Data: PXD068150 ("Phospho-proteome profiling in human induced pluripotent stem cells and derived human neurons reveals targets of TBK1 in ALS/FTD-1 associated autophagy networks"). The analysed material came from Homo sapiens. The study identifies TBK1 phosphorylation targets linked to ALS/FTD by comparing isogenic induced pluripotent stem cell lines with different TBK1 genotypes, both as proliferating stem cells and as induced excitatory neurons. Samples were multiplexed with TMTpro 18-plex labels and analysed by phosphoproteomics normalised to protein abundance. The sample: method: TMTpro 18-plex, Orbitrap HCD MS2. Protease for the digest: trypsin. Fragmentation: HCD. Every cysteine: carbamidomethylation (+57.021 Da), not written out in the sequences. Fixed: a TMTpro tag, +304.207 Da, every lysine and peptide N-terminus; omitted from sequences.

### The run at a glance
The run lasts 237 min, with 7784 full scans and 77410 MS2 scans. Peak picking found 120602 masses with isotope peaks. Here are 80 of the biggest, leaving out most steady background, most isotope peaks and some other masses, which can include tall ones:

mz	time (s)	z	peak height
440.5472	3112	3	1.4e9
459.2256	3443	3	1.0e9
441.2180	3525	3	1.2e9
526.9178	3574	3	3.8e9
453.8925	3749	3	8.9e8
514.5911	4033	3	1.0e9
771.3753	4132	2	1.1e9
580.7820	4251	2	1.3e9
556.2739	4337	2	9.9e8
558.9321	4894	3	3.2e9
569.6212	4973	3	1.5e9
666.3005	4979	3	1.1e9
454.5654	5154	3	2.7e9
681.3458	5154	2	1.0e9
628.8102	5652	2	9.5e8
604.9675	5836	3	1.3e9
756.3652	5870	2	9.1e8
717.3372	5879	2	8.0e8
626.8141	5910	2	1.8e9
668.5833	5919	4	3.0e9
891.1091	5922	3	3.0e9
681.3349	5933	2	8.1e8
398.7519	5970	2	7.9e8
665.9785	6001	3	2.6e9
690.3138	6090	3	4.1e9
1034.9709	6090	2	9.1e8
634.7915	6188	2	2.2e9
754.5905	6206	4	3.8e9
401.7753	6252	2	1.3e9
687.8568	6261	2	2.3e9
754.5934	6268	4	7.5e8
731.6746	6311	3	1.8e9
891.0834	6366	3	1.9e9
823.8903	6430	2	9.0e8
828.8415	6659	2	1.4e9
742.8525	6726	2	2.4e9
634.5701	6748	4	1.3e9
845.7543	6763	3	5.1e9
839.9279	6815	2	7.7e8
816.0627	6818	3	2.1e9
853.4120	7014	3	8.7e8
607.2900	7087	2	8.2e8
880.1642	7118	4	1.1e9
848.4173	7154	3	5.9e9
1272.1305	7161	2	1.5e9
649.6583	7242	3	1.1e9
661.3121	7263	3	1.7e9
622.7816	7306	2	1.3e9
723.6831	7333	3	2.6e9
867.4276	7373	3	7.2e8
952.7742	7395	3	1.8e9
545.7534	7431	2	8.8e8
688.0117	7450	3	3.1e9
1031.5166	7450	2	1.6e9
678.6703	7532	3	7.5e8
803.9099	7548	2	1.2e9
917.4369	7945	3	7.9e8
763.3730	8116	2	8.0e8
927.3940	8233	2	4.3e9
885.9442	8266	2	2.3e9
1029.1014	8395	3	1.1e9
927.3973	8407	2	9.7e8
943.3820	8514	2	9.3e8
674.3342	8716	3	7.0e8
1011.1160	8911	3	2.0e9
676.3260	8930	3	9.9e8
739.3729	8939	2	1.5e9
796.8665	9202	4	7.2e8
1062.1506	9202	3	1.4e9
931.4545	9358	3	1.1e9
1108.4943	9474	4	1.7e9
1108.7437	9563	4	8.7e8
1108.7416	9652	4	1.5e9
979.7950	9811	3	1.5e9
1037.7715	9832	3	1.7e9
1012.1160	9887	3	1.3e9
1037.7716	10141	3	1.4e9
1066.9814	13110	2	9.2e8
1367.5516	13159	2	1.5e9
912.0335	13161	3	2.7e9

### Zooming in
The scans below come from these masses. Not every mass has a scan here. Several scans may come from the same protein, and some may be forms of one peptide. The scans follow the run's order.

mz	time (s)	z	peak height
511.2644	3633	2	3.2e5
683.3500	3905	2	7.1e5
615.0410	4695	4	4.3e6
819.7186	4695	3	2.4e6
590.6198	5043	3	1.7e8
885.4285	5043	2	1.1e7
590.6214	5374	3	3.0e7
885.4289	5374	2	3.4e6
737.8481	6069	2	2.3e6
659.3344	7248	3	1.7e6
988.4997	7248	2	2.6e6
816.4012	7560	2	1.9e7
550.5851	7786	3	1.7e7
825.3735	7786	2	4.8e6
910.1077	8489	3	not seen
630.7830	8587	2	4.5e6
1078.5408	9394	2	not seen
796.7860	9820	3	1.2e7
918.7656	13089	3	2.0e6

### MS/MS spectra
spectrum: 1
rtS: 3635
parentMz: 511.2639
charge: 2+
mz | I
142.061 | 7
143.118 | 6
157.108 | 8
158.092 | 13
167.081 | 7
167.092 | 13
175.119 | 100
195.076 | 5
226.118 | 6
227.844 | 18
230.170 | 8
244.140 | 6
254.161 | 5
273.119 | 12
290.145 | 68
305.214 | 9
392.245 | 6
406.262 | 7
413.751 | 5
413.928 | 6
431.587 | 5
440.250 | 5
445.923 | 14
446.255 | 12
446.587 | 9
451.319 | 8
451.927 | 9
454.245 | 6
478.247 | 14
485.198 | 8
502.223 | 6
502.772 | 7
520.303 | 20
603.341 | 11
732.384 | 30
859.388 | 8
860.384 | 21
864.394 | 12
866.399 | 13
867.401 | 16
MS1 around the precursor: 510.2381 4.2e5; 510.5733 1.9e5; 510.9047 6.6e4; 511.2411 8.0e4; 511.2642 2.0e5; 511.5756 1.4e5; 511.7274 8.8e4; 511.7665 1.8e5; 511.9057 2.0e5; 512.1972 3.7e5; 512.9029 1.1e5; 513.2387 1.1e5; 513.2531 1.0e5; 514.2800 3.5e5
Putative peptide: ASGPDDR, 0.35
Protein: Isoform 2 of Potassium voltage-gated channel subfamily A member 2 (KCNA2, P16389-2), if the peptide is right
Ions assigned: 157.108 y1-H2O; 158.092 y1-NH3; 175.119 y1; 273.119 y2-NH3; 290.145 y2; 305.214 whole tag; 485.198 y4-NH3; 502.223 y4; 520.303 b3; 732.384 b5

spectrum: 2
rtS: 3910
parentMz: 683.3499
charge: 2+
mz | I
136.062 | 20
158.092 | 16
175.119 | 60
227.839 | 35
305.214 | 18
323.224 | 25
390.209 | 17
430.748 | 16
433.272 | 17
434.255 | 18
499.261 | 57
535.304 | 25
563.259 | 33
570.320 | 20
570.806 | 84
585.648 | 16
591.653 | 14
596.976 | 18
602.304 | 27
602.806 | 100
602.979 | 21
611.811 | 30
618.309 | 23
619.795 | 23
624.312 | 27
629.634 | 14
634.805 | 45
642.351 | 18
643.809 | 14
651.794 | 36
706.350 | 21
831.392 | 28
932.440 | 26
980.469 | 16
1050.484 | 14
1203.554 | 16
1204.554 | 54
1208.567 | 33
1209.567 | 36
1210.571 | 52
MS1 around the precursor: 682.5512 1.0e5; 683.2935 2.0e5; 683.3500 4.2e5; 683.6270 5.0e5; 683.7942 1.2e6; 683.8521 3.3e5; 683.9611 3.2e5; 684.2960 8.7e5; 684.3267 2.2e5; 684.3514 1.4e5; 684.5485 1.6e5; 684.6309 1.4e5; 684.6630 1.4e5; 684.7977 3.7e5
Putative peptide: ETPSQEQSR, 0.99
Protein: Protein FAM110C (FAM110C, Q1W6H9)
Ions assigned: 158.092 y1-NH3; 175.119 y1; 305.214 whole tag; 390.209 y3; 434.255 b1; 535.304 b2; 831.392 y7; 932.440 y8

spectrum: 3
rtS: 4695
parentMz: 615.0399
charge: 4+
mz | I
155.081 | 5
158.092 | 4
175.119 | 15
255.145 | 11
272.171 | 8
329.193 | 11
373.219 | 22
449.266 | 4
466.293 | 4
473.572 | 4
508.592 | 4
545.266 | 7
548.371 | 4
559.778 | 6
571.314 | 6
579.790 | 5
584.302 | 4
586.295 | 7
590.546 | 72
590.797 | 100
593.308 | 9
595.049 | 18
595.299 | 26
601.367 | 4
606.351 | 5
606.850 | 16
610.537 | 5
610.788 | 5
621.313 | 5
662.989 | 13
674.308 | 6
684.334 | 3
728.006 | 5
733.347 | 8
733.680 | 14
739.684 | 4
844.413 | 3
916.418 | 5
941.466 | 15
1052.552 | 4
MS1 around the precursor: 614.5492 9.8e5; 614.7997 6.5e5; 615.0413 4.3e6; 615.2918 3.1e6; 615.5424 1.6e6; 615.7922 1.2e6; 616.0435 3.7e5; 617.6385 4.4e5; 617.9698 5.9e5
Putative peptide: SGQGSDRGS(ph)GSRPGIEGDTPR, 0.85; alternatively SGQGS(ph)DRGSGSRPGIEGDTPR, 0.10
Localization is not certain.
Protein: Isoform LCRMP-4 of Dihydropyrimidinase-related protein 3 (DPYSL3, Q14195-2)
Ions assigned (top candidate): 155.081 int. PG; 158.092 y1-NH3; 175.119 y1; 255.145 y2-NH3; 272.171 y2; 373.219 y3; 449.266 b2; 545.266 y5; 559.778 b9-H3PO4^2+; 590.546 precursor-H3PO4^4+; 590.797 precursor-H3PO4^4+ 13C; 610.537 precursor-H2O^4+; 610.788 precursor-NH3^4+; 621.313 y12^2+; 674.308 y6; 684.334 y14-H3PO4^2+; 844.413 y8; 941.466 y9

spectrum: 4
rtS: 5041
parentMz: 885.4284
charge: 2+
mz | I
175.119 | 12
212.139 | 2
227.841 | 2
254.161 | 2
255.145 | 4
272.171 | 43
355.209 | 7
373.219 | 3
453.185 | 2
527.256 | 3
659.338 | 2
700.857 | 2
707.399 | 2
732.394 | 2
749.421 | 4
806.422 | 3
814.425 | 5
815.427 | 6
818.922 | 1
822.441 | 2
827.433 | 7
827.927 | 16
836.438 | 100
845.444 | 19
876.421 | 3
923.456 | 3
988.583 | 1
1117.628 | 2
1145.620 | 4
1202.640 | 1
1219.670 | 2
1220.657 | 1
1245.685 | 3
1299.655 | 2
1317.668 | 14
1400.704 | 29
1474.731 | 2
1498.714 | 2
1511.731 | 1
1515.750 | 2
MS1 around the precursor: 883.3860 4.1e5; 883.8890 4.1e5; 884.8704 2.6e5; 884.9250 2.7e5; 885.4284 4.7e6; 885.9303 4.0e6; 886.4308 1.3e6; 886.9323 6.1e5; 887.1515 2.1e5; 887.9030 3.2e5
Putative peptide: GSGSRPGIEGDT(ph)PR, 0.90
Protein: Isoform LCRMP-4 of Dihydropyrimidinase-related protein 3 (DPYSL3, Q14195-2)
Ions assigned: 175.119 y1; 254.161 y2-H2O; 255.145 y2-NH3; 272.171 y2; 355.209 y3-H3PO4; 453.185 y3; 527.256 y5-H3PO4; 659.338 b11^2+; 700.857 b12-H3PO4^2+; 732.394 b5-NH3; 749.421 b5; 836.438 precursor-H3PO4^2+; 876.421 precursor-H2O^2+; 923.456 y9-H3PO4; 1117.628 a9; 1145.620 b9; 1202.640 b10; 1299.655 b11-H2O; 1317.668 b11; 1400.704 b12-H3PO4

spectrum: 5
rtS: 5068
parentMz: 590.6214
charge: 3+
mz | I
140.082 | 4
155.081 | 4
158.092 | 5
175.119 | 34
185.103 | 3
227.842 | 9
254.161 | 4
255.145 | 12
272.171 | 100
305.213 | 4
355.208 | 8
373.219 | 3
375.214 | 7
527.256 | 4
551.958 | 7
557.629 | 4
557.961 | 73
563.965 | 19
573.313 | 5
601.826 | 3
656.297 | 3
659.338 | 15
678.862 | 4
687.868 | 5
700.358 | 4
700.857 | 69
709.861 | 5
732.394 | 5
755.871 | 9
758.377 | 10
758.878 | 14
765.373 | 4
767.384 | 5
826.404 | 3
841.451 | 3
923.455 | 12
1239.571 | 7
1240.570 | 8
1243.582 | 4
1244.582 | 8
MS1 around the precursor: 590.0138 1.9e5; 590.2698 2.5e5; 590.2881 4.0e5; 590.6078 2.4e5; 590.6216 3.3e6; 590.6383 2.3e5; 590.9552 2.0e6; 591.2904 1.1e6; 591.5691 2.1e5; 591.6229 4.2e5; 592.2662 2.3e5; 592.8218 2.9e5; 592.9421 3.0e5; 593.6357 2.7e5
Same neutral mass as scan 4, at another charge and at about the same time. Recurring here: that scan's b11^2+, y1 and y2.
Putative peptide: GSGSRPGIEGDT(ph)PR, 0.99
Protein: Isoform LCRMP-4 of Dihydropyrimidinase-related protein 3 (DPYSL3, Q14195-2)
Ions assigned: 155.081 int. PG; 158.092 y1-NH3; 175.119 y1; 254.161 y2-H2O; 255.145 y2-NH3; 272.171 y2; 305.213 whole tag; 355.208 y3-H3PO4; 375.214 b5^2+; 527.256 y5-H3PO4; 557.961 precursor-H3PO4^3+; 573.313 b9^2+; 601.826 b10^2+; 656.297 y6-H3PO4; 659.338 b11^2+; 700.857 b12-H3PO4^2+; 732.394 b5-NH3; 826.404 y8-H3PO4; 923.455 y9-H3PO4

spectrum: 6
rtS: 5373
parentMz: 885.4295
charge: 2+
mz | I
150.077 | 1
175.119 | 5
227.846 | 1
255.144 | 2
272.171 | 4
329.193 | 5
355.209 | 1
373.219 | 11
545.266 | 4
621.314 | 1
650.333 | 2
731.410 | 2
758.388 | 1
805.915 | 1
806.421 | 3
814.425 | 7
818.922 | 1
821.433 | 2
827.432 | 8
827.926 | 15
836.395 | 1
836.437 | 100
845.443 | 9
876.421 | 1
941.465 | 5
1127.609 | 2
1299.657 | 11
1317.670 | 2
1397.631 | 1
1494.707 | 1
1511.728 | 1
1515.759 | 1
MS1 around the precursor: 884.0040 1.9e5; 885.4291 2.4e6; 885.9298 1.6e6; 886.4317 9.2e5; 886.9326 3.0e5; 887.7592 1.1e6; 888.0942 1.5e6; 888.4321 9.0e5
Against scan 3, the neutral mass is about 687.29 Da lighter. Shared peaks include that scan's y1, y2, y3, y5, y9 and y12^2+.
Putative peptide: GS(ph)GSRPGIEGDTPR, 0.80; alternatively GSGS(ph)RPGIEGDTPR, 0.10
Localization is not certain.
Protein: Isoform LCRMP-4 of Dihydropyrimidinase-related protein 3 (DPYSL3, Q14195-2)
Ions assigned (top candidate): 175.119 y1; 255.144 y2-NH3; 272.171 y2; 355.209 y3-H2O; 373.219 y3; 545.266 y5; 621.314 y12^2+; 650.333 b11-H3PO4^2+; 731.410 b5-H3PO4; 836.437 precursor-H3PO4^2+; 876.421 precursor-H2O^2+; 941.465 y9; 1127.609 b9-H3PO4; 1299.657 b11-H3PO4; 1397.631 b11

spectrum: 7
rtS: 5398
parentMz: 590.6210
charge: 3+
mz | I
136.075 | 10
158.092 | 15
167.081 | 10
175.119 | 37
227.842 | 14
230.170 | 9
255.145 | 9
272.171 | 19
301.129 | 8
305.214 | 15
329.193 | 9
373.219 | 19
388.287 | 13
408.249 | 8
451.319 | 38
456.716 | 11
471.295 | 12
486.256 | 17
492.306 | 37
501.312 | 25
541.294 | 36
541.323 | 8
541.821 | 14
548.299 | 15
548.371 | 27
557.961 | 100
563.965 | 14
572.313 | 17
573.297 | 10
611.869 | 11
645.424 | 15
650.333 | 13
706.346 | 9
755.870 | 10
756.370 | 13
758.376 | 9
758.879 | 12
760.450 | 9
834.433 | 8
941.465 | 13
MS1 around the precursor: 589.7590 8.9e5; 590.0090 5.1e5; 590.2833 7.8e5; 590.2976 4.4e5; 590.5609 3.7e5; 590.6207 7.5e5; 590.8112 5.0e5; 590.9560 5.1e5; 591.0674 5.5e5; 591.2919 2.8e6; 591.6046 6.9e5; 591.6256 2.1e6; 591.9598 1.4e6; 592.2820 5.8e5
Putative peptide: GS(ph)GSRPGIEGDTPR, 0.45; alternatively GSGS(ph)RPGIEGDTPR, 0.40
Localization is not certain.
Protein: Isoform LCRMP-4 of Dihydropyrimidinase-related protein 3 (DPYSL3, Q14195-2)
Ions assigned (top candidate): 158.092 y1-NH3; 175.119 y1; 255.145 y2-NH3; 272.171 y2; 305.214 whole tag; 373.219 y3; 557.961 precursor-H3PO4^3+; 650.333 b11-H3PO4^2+; 941.465 y9

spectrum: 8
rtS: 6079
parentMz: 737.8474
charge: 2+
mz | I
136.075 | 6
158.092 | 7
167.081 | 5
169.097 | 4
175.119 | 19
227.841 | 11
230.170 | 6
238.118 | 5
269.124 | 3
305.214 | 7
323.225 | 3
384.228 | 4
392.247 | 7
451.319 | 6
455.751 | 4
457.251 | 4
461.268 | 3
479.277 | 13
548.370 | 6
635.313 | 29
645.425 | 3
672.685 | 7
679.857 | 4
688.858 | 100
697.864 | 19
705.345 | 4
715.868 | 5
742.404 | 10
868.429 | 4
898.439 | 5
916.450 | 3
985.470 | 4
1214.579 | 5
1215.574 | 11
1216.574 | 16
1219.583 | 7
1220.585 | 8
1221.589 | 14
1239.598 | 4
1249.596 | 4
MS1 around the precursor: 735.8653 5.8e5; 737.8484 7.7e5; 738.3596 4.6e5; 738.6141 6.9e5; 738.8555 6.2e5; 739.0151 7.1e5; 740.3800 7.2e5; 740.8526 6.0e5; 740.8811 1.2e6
Putative peptide: SSPPS(ph)PAYER, 0.85
Protein: RBBP8 N-terminal-like protein (RBBP8NL, Q8NC74)
Ions assigned: 136.075 imm Y; 158.092 y1-NH3; 169.097 int. PA; 175.119 y1; 305.214 whole tag; 392.247 b1; 461.268 b2-H2O; 479.277 b2; 635.313 y5; 688.858 precursor-H3PO4^2+; 742.404 b5-H3PO4; 898.439 y8-H3PO4; 985.470 y9-H3PO4

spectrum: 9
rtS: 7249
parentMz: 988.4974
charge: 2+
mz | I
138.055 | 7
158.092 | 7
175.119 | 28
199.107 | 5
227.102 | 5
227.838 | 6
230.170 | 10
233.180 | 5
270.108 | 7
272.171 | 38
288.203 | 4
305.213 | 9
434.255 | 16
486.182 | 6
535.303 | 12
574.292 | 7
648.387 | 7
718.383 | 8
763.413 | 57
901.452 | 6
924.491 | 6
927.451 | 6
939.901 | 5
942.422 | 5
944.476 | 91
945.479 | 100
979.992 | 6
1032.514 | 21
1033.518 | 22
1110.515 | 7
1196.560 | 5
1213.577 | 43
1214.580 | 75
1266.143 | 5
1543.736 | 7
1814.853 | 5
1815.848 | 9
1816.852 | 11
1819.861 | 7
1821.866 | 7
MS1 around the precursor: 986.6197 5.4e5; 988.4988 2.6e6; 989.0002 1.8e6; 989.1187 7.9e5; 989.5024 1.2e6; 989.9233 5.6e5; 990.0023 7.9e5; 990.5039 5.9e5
Putative peptide: ETLDPGDPETNNTIR, 0.99
Protein: Pre-mRNA-processing factor 39 (PRPF39, Q86UA1)
Ions assigned: 158.092 y1-NH3; 175.119 y1; 199.107 int. PE-CO; 227.102 int. PE; 270.108 int. DPG; 288.203 y2; 305.213 whole tag; 434.255 b1; 535.303 b2; 648.387 b3; 718.383 y6; 763.413 b4; 927.451 y8-NH3; 944.476 y8; 945.479 y8 13C; 1032.514 b7; 1033.518 b7 13C; 1196.560 y11-NH3; 1213.577 y11

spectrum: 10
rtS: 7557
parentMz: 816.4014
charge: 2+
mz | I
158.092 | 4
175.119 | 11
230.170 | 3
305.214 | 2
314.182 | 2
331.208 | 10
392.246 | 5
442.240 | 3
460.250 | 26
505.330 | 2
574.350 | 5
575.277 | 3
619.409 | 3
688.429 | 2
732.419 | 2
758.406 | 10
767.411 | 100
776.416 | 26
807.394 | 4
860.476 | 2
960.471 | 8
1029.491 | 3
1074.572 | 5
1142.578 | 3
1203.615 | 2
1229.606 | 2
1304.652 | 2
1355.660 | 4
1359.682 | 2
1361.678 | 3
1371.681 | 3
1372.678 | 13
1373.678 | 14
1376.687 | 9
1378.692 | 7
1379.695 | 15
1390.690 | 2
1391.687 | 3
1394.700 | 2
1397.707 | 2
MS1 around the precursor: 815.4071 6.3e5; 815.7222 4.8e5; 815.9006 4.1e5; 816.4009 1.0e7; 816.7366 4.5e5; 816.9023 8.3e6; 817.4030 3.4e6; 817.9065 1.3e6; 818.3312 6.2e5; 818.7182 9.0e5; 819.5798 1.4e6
Putative peptide: SLS(ph)GTQVDEGVR, 0.99
Protein: Isoform LCRMP-4 of Dihydropyrimidinase-related protein 3 (DPYSL3, Q14195-2) (or a close relative)
Ions assigned: 158.092 y1-NH3; 175.119 y1; 305.214 whole tag; 314.182 y3-NH3; 331.208 y3; 392.246 b1; 442.240 y4-H2O; 460.250 y4; 505.330 b2; 574.350 b3-H3PO4; 575.277 y5; 732.419 b5-H3PO4; 767.411 precursor-H3PO4^2+; 807.394 precursor-H2O^2+; 860.476 b6-H3PO4; 960.471 y9; 1029.491 y10-H3PO4; 1074.572 b8-H3PO4; 1142.578 y11-H3PO4; 1203.615 b9-H3PO4

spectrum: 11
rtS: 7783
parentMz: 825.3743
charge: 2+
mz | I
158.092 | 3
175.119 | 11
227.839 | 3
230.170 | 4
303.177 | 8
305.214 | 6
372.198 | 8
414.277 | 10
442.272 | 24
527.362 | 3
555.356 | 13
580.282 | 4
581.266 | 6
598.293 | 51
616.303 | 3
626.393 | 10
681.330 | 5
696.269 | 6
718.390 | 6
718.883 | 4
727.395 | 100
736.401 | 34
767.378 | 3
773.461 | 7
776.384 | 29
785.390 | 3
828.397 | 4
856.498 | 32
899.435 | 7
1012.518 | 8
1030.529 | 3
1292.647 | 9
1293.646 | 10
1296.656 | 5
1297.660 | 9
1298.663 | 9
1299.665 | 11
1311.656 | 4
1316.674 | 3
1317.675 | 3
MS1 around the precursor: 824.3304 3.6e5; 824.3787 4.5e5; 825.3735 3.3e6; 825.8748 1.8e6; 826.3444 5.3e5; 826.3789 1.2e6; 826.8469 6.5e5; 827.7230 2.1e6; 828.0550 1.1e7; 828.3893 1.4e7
Putative peptide: HIAFT(ph)PES(ph)QR, 0.99
Protein: Serine/threonine-protein phosphatase 6 regulatory subunit 3 (PPP6R3, Q5H9R7)
Ions assigned: 158.092 y1-NH3; 175.119 y1; 303.177 y2; 305.214 whole tag; 372.198 y3-H3PO4; 414.277 a1; 442.272 b1; 527.362 a2; 555.356 b2; 598.293 y5-H3PO4; 626.393 b3; 696.269 y5; 773.461 b4; 776.384 precursor-H3PO4^2+; 856.498 b5-H3PO4

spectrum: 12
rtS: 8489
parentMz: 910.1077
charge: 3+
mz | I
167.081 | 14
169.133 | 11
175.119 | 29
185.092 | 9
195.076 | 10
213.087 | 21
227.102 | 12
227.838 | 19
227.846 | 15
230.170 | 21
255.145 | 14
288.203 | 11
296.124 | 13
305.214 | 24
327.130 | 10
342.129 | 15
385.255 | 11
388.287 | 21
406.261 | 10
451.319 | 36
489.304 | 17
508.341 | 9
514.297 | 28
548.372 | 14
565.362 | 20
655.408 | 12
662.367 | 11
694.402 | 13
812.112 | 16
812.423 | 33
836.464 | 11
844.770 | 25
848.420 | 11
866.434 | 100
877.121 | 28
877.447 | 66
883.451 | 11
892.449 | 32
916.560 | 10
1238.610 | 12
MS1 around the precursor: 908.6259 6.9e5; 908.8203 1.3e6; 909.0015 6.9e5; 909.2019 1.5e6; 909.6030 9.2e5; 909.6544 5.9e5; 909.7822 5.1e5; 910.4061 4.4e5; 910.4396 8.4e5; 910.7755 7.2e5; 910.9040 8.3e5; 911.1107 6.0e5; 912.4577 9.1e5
Putative peptide: no confident match

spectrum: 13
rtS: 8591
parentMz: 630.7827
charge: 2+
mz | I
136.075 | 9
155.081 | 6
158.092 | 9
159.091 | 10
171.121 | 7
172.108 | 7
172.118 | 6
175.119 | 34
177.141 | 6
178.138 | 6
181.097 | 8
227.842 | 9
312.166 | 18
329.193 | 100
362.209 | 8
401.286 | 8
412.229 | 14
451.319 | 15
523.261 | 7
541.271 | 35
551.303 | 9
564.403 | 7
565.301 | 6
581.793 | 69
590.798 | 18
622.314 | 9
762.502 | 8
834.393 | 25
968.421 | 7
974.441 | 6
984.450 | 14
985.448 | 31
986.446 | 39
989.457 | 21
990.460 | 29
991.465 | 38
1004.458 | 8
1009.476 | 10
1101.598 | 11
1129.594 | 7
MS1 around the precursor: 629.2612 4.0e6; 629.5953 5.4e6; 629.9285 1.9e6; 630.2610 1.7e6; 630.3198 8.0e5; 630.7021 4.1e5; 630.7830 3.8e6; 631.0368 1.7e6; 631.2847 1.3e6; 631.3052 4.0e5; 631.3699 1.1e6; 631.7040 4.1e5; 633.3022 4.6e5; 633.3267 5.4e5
Putative peptide: not identified

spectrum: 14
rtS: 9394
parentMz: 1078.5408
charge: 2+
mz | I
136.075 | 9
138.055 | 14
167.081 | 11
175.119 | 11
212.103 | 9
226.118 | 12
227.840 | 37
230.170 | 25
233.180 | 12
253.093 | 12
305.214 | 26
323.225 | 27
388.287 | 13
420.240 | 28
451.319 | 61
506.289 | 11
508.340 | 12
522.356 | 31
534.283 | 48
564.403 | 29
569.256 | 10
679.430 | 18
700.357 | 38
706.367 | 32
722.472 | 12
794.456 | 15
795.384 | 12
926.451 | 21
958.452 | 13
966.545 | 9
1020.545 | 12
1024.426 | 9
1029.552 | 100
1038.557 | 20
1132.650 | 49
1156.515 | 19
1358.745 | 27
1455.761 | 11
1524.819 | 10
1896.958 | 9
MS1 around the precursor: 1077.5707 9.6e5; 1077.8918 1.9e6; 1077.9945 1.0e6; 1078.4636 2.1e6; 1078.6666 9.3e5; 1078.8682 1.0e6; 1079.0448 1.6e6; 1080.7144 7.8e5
Putative peptide: DNPS(ph)PEPQLDDIK, 0.99
Protein: ELL-associated factor 1 (EAF1, Q96JC9)
Ions assigned: 212.103 int. NP; 226.118 int. PQ; 305.214 whole tag; 420.240 b1; 451.319 y1; 506.289 a2; 534.283 b2; 564.403 y2; 569.256 int. PQLDD; 679.430 y3; 700.357 b4-H3PO4; 794.456 y4; 926.451 b6-H3PO4; 1024.426 b6; 1029.552 precursor-H3PO4^2+; 1132.650 y7; 1358.745 y9; 1524.819 y11-H3PO4

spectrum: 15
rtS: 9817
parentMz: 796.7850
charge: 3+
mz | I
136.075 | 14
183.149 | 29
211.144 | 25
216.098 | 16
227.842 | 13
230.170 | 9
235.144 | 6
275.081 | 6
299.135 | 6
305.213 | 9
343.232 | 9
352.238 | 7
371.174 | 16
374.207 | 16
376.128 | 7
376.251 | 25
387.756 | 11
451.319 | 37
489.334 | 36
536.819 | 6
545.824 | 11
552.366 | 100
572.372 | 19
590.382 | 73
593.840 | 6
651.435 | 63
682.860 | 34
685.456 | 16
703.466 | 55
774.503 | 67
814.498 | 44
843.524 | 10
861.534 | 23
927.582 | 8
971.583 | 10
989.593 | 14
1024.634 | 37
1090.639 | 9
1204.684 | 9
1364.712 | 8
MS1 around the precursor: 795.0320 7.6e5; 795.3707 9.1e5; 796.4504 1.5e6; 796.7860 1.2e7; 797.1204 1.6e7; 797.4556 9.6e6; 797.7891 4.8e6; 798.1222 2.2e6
Putative peptide: AITIASQTNCPLYVTK, 0.99
Protein: Isoform LCRMP-4 of Dihydropyrimidinase-related protein 3 (DPYSL3, Q14195-2) (or a close relative)
Ions assigned: 136.075 imm Y; 183.149 int. PL-CO; 211.144 int. PL; 216.098 int. SQ; 275.081 int. NC; 305.213 whole tag; 371.174 int. CPL; 374.207 int. PLY; 376.128 int. TNC; 376.251 b1; 451.319 y1; 489.334 b2; 552.366 y2; 572.372 b3-H2O; 590.382 b3; 651.435 y3; 685.456 b4-H2O; 703.466 b4; 774.503 b5; 814.498 y4; 843.524 b6-H2O; 861.534 b6; 927.582 y5; 971.583 b7-H2O; 989.593 b7; 1024.634 y6; 1090.639 b8; 1204.684 b9; 1364.712 b10

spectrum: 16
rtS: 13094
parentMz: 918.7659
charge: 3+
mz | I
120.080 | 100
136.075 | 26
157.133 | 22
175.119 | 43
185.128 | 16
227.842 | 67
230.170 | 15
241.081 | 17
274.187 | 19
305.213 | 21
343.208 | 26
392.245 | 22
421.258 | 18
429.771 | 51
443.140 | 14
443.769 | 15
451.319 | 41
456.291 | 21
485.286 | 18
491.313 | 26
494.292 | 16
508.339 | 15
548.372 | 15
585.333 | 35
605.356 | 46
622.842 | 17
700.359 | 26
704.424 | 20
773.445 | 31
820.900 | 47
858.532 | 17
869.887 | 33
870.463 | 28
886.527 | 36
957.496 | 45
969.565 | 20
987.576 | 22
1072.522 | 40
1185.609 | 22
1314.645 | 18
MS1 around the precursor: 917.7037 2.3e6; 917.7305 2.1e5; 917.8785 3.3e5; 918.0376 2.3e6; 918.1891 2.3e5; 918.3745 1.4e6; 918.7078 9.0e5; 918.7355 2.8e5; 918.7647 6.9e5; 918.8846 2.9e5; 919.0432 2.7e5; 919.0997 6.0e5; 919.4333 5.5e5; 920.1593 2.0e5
Putative peptide: SVNVS(ph)LTQEELDSGLDELS(ph)VR, 0.99
Protein: PALM2-AKAP2 fusion protein (PALM2AKAP2, Q9Y2D5)
Ions assigned: 175.119 y1; 274.187 y2; 305.213 whole tag; 343.208 y3-H3PO4; 392.245 b1; 456.291 y4-H3PO4; 491.313 b2; 585.333 y5-H3PO4; 605.356 b3; 700.359 y6-H3PO4; 704.424 b4; 773.445 b5-H3PO4; 870.463 y8-H3PO4; 886.527 b6-H3PO4; 957.496 y9-H3PO4; 987.576 b7-H3PO4; 1072.522 y10-H3PO4; 1185.609 y11-H3PO4; 1314.645 y12-H3PO4

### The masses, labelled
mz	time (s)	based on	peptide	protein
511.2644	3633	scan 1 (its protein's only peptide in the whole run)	ASGPDDR (only a guess)	KCNA2, if the peptide is right (rests on one peptide)
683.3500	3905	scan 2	ETPSQEQSR	FAM110C
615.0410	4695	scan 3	SGQGSDRGS(ph)GSRPGIEGDTPR (site uncertain)	DPYSL3
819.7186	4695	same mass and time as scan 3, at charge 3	SGQGSDRGS(ph)GSRPGIEGDTPR (site uncertain)	DPYSL3
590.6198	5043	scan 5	GSGSRPGIEGDT(ph)PR	DPYSL3
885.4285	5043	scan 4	GSGSRPGIEGDT(ph)PR	DPYSL3
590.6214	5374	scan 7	GS(ph)GSRPGIEGDTPR (site uncertain)	DPYSL3
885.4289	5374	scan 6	GS(ph)GSRPGIEGDTPR (site uncertain)	DPYSL3
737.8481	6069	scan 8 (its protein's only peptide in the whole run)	SSPPS(ph)PAYER	RBBP8NL (rests on one peptide)
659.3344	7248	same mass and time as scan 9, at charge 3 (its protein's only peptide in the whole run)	ETLDPGDPETNNTIR	PRPF39 (rests on one peptide)
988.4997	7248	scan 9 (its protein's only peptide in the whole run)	ETLDPGDPETNNTIR	PRPF39 (rests on one peptide)
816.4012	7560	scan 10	SLS(ph)GTQVDEGVR	DPYSL3 (or a close relative)
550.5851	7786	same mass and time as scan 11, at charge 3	HIAFT(ph)PES(ph)QR	PPP6R3
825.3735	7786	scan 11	HIAFT(ph)PES(ph)QR	PPP6R3
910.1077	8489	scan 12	unknown	-
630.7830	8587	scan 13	unknown	-
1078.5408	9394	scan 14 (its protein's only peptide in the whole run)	DNPS(ph)PEPQLDDIK	EAF1 (rests on one peptide)
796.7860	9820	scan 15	AITIASQTNCPLYVTK	DPYSL3 (or a close relative)
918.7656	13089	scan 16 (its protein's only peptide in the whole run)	SVNVS(ph)LTQEELDSGLDELS(ph)VR	PALM2AKAP2 (rests on one peptide)

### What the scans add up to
- Scans 3, 4, 5, 6, 7, 10 and 15: 4 peptides of Isoform LCRMP-4 of Dihydropyrimidinase-related protein 3 (DPYSL3, Q14195-2). These scans cover residues 67-87, 353-368 and 653-664 of its 684 residues. 2 of the peptides could also come from a close relative.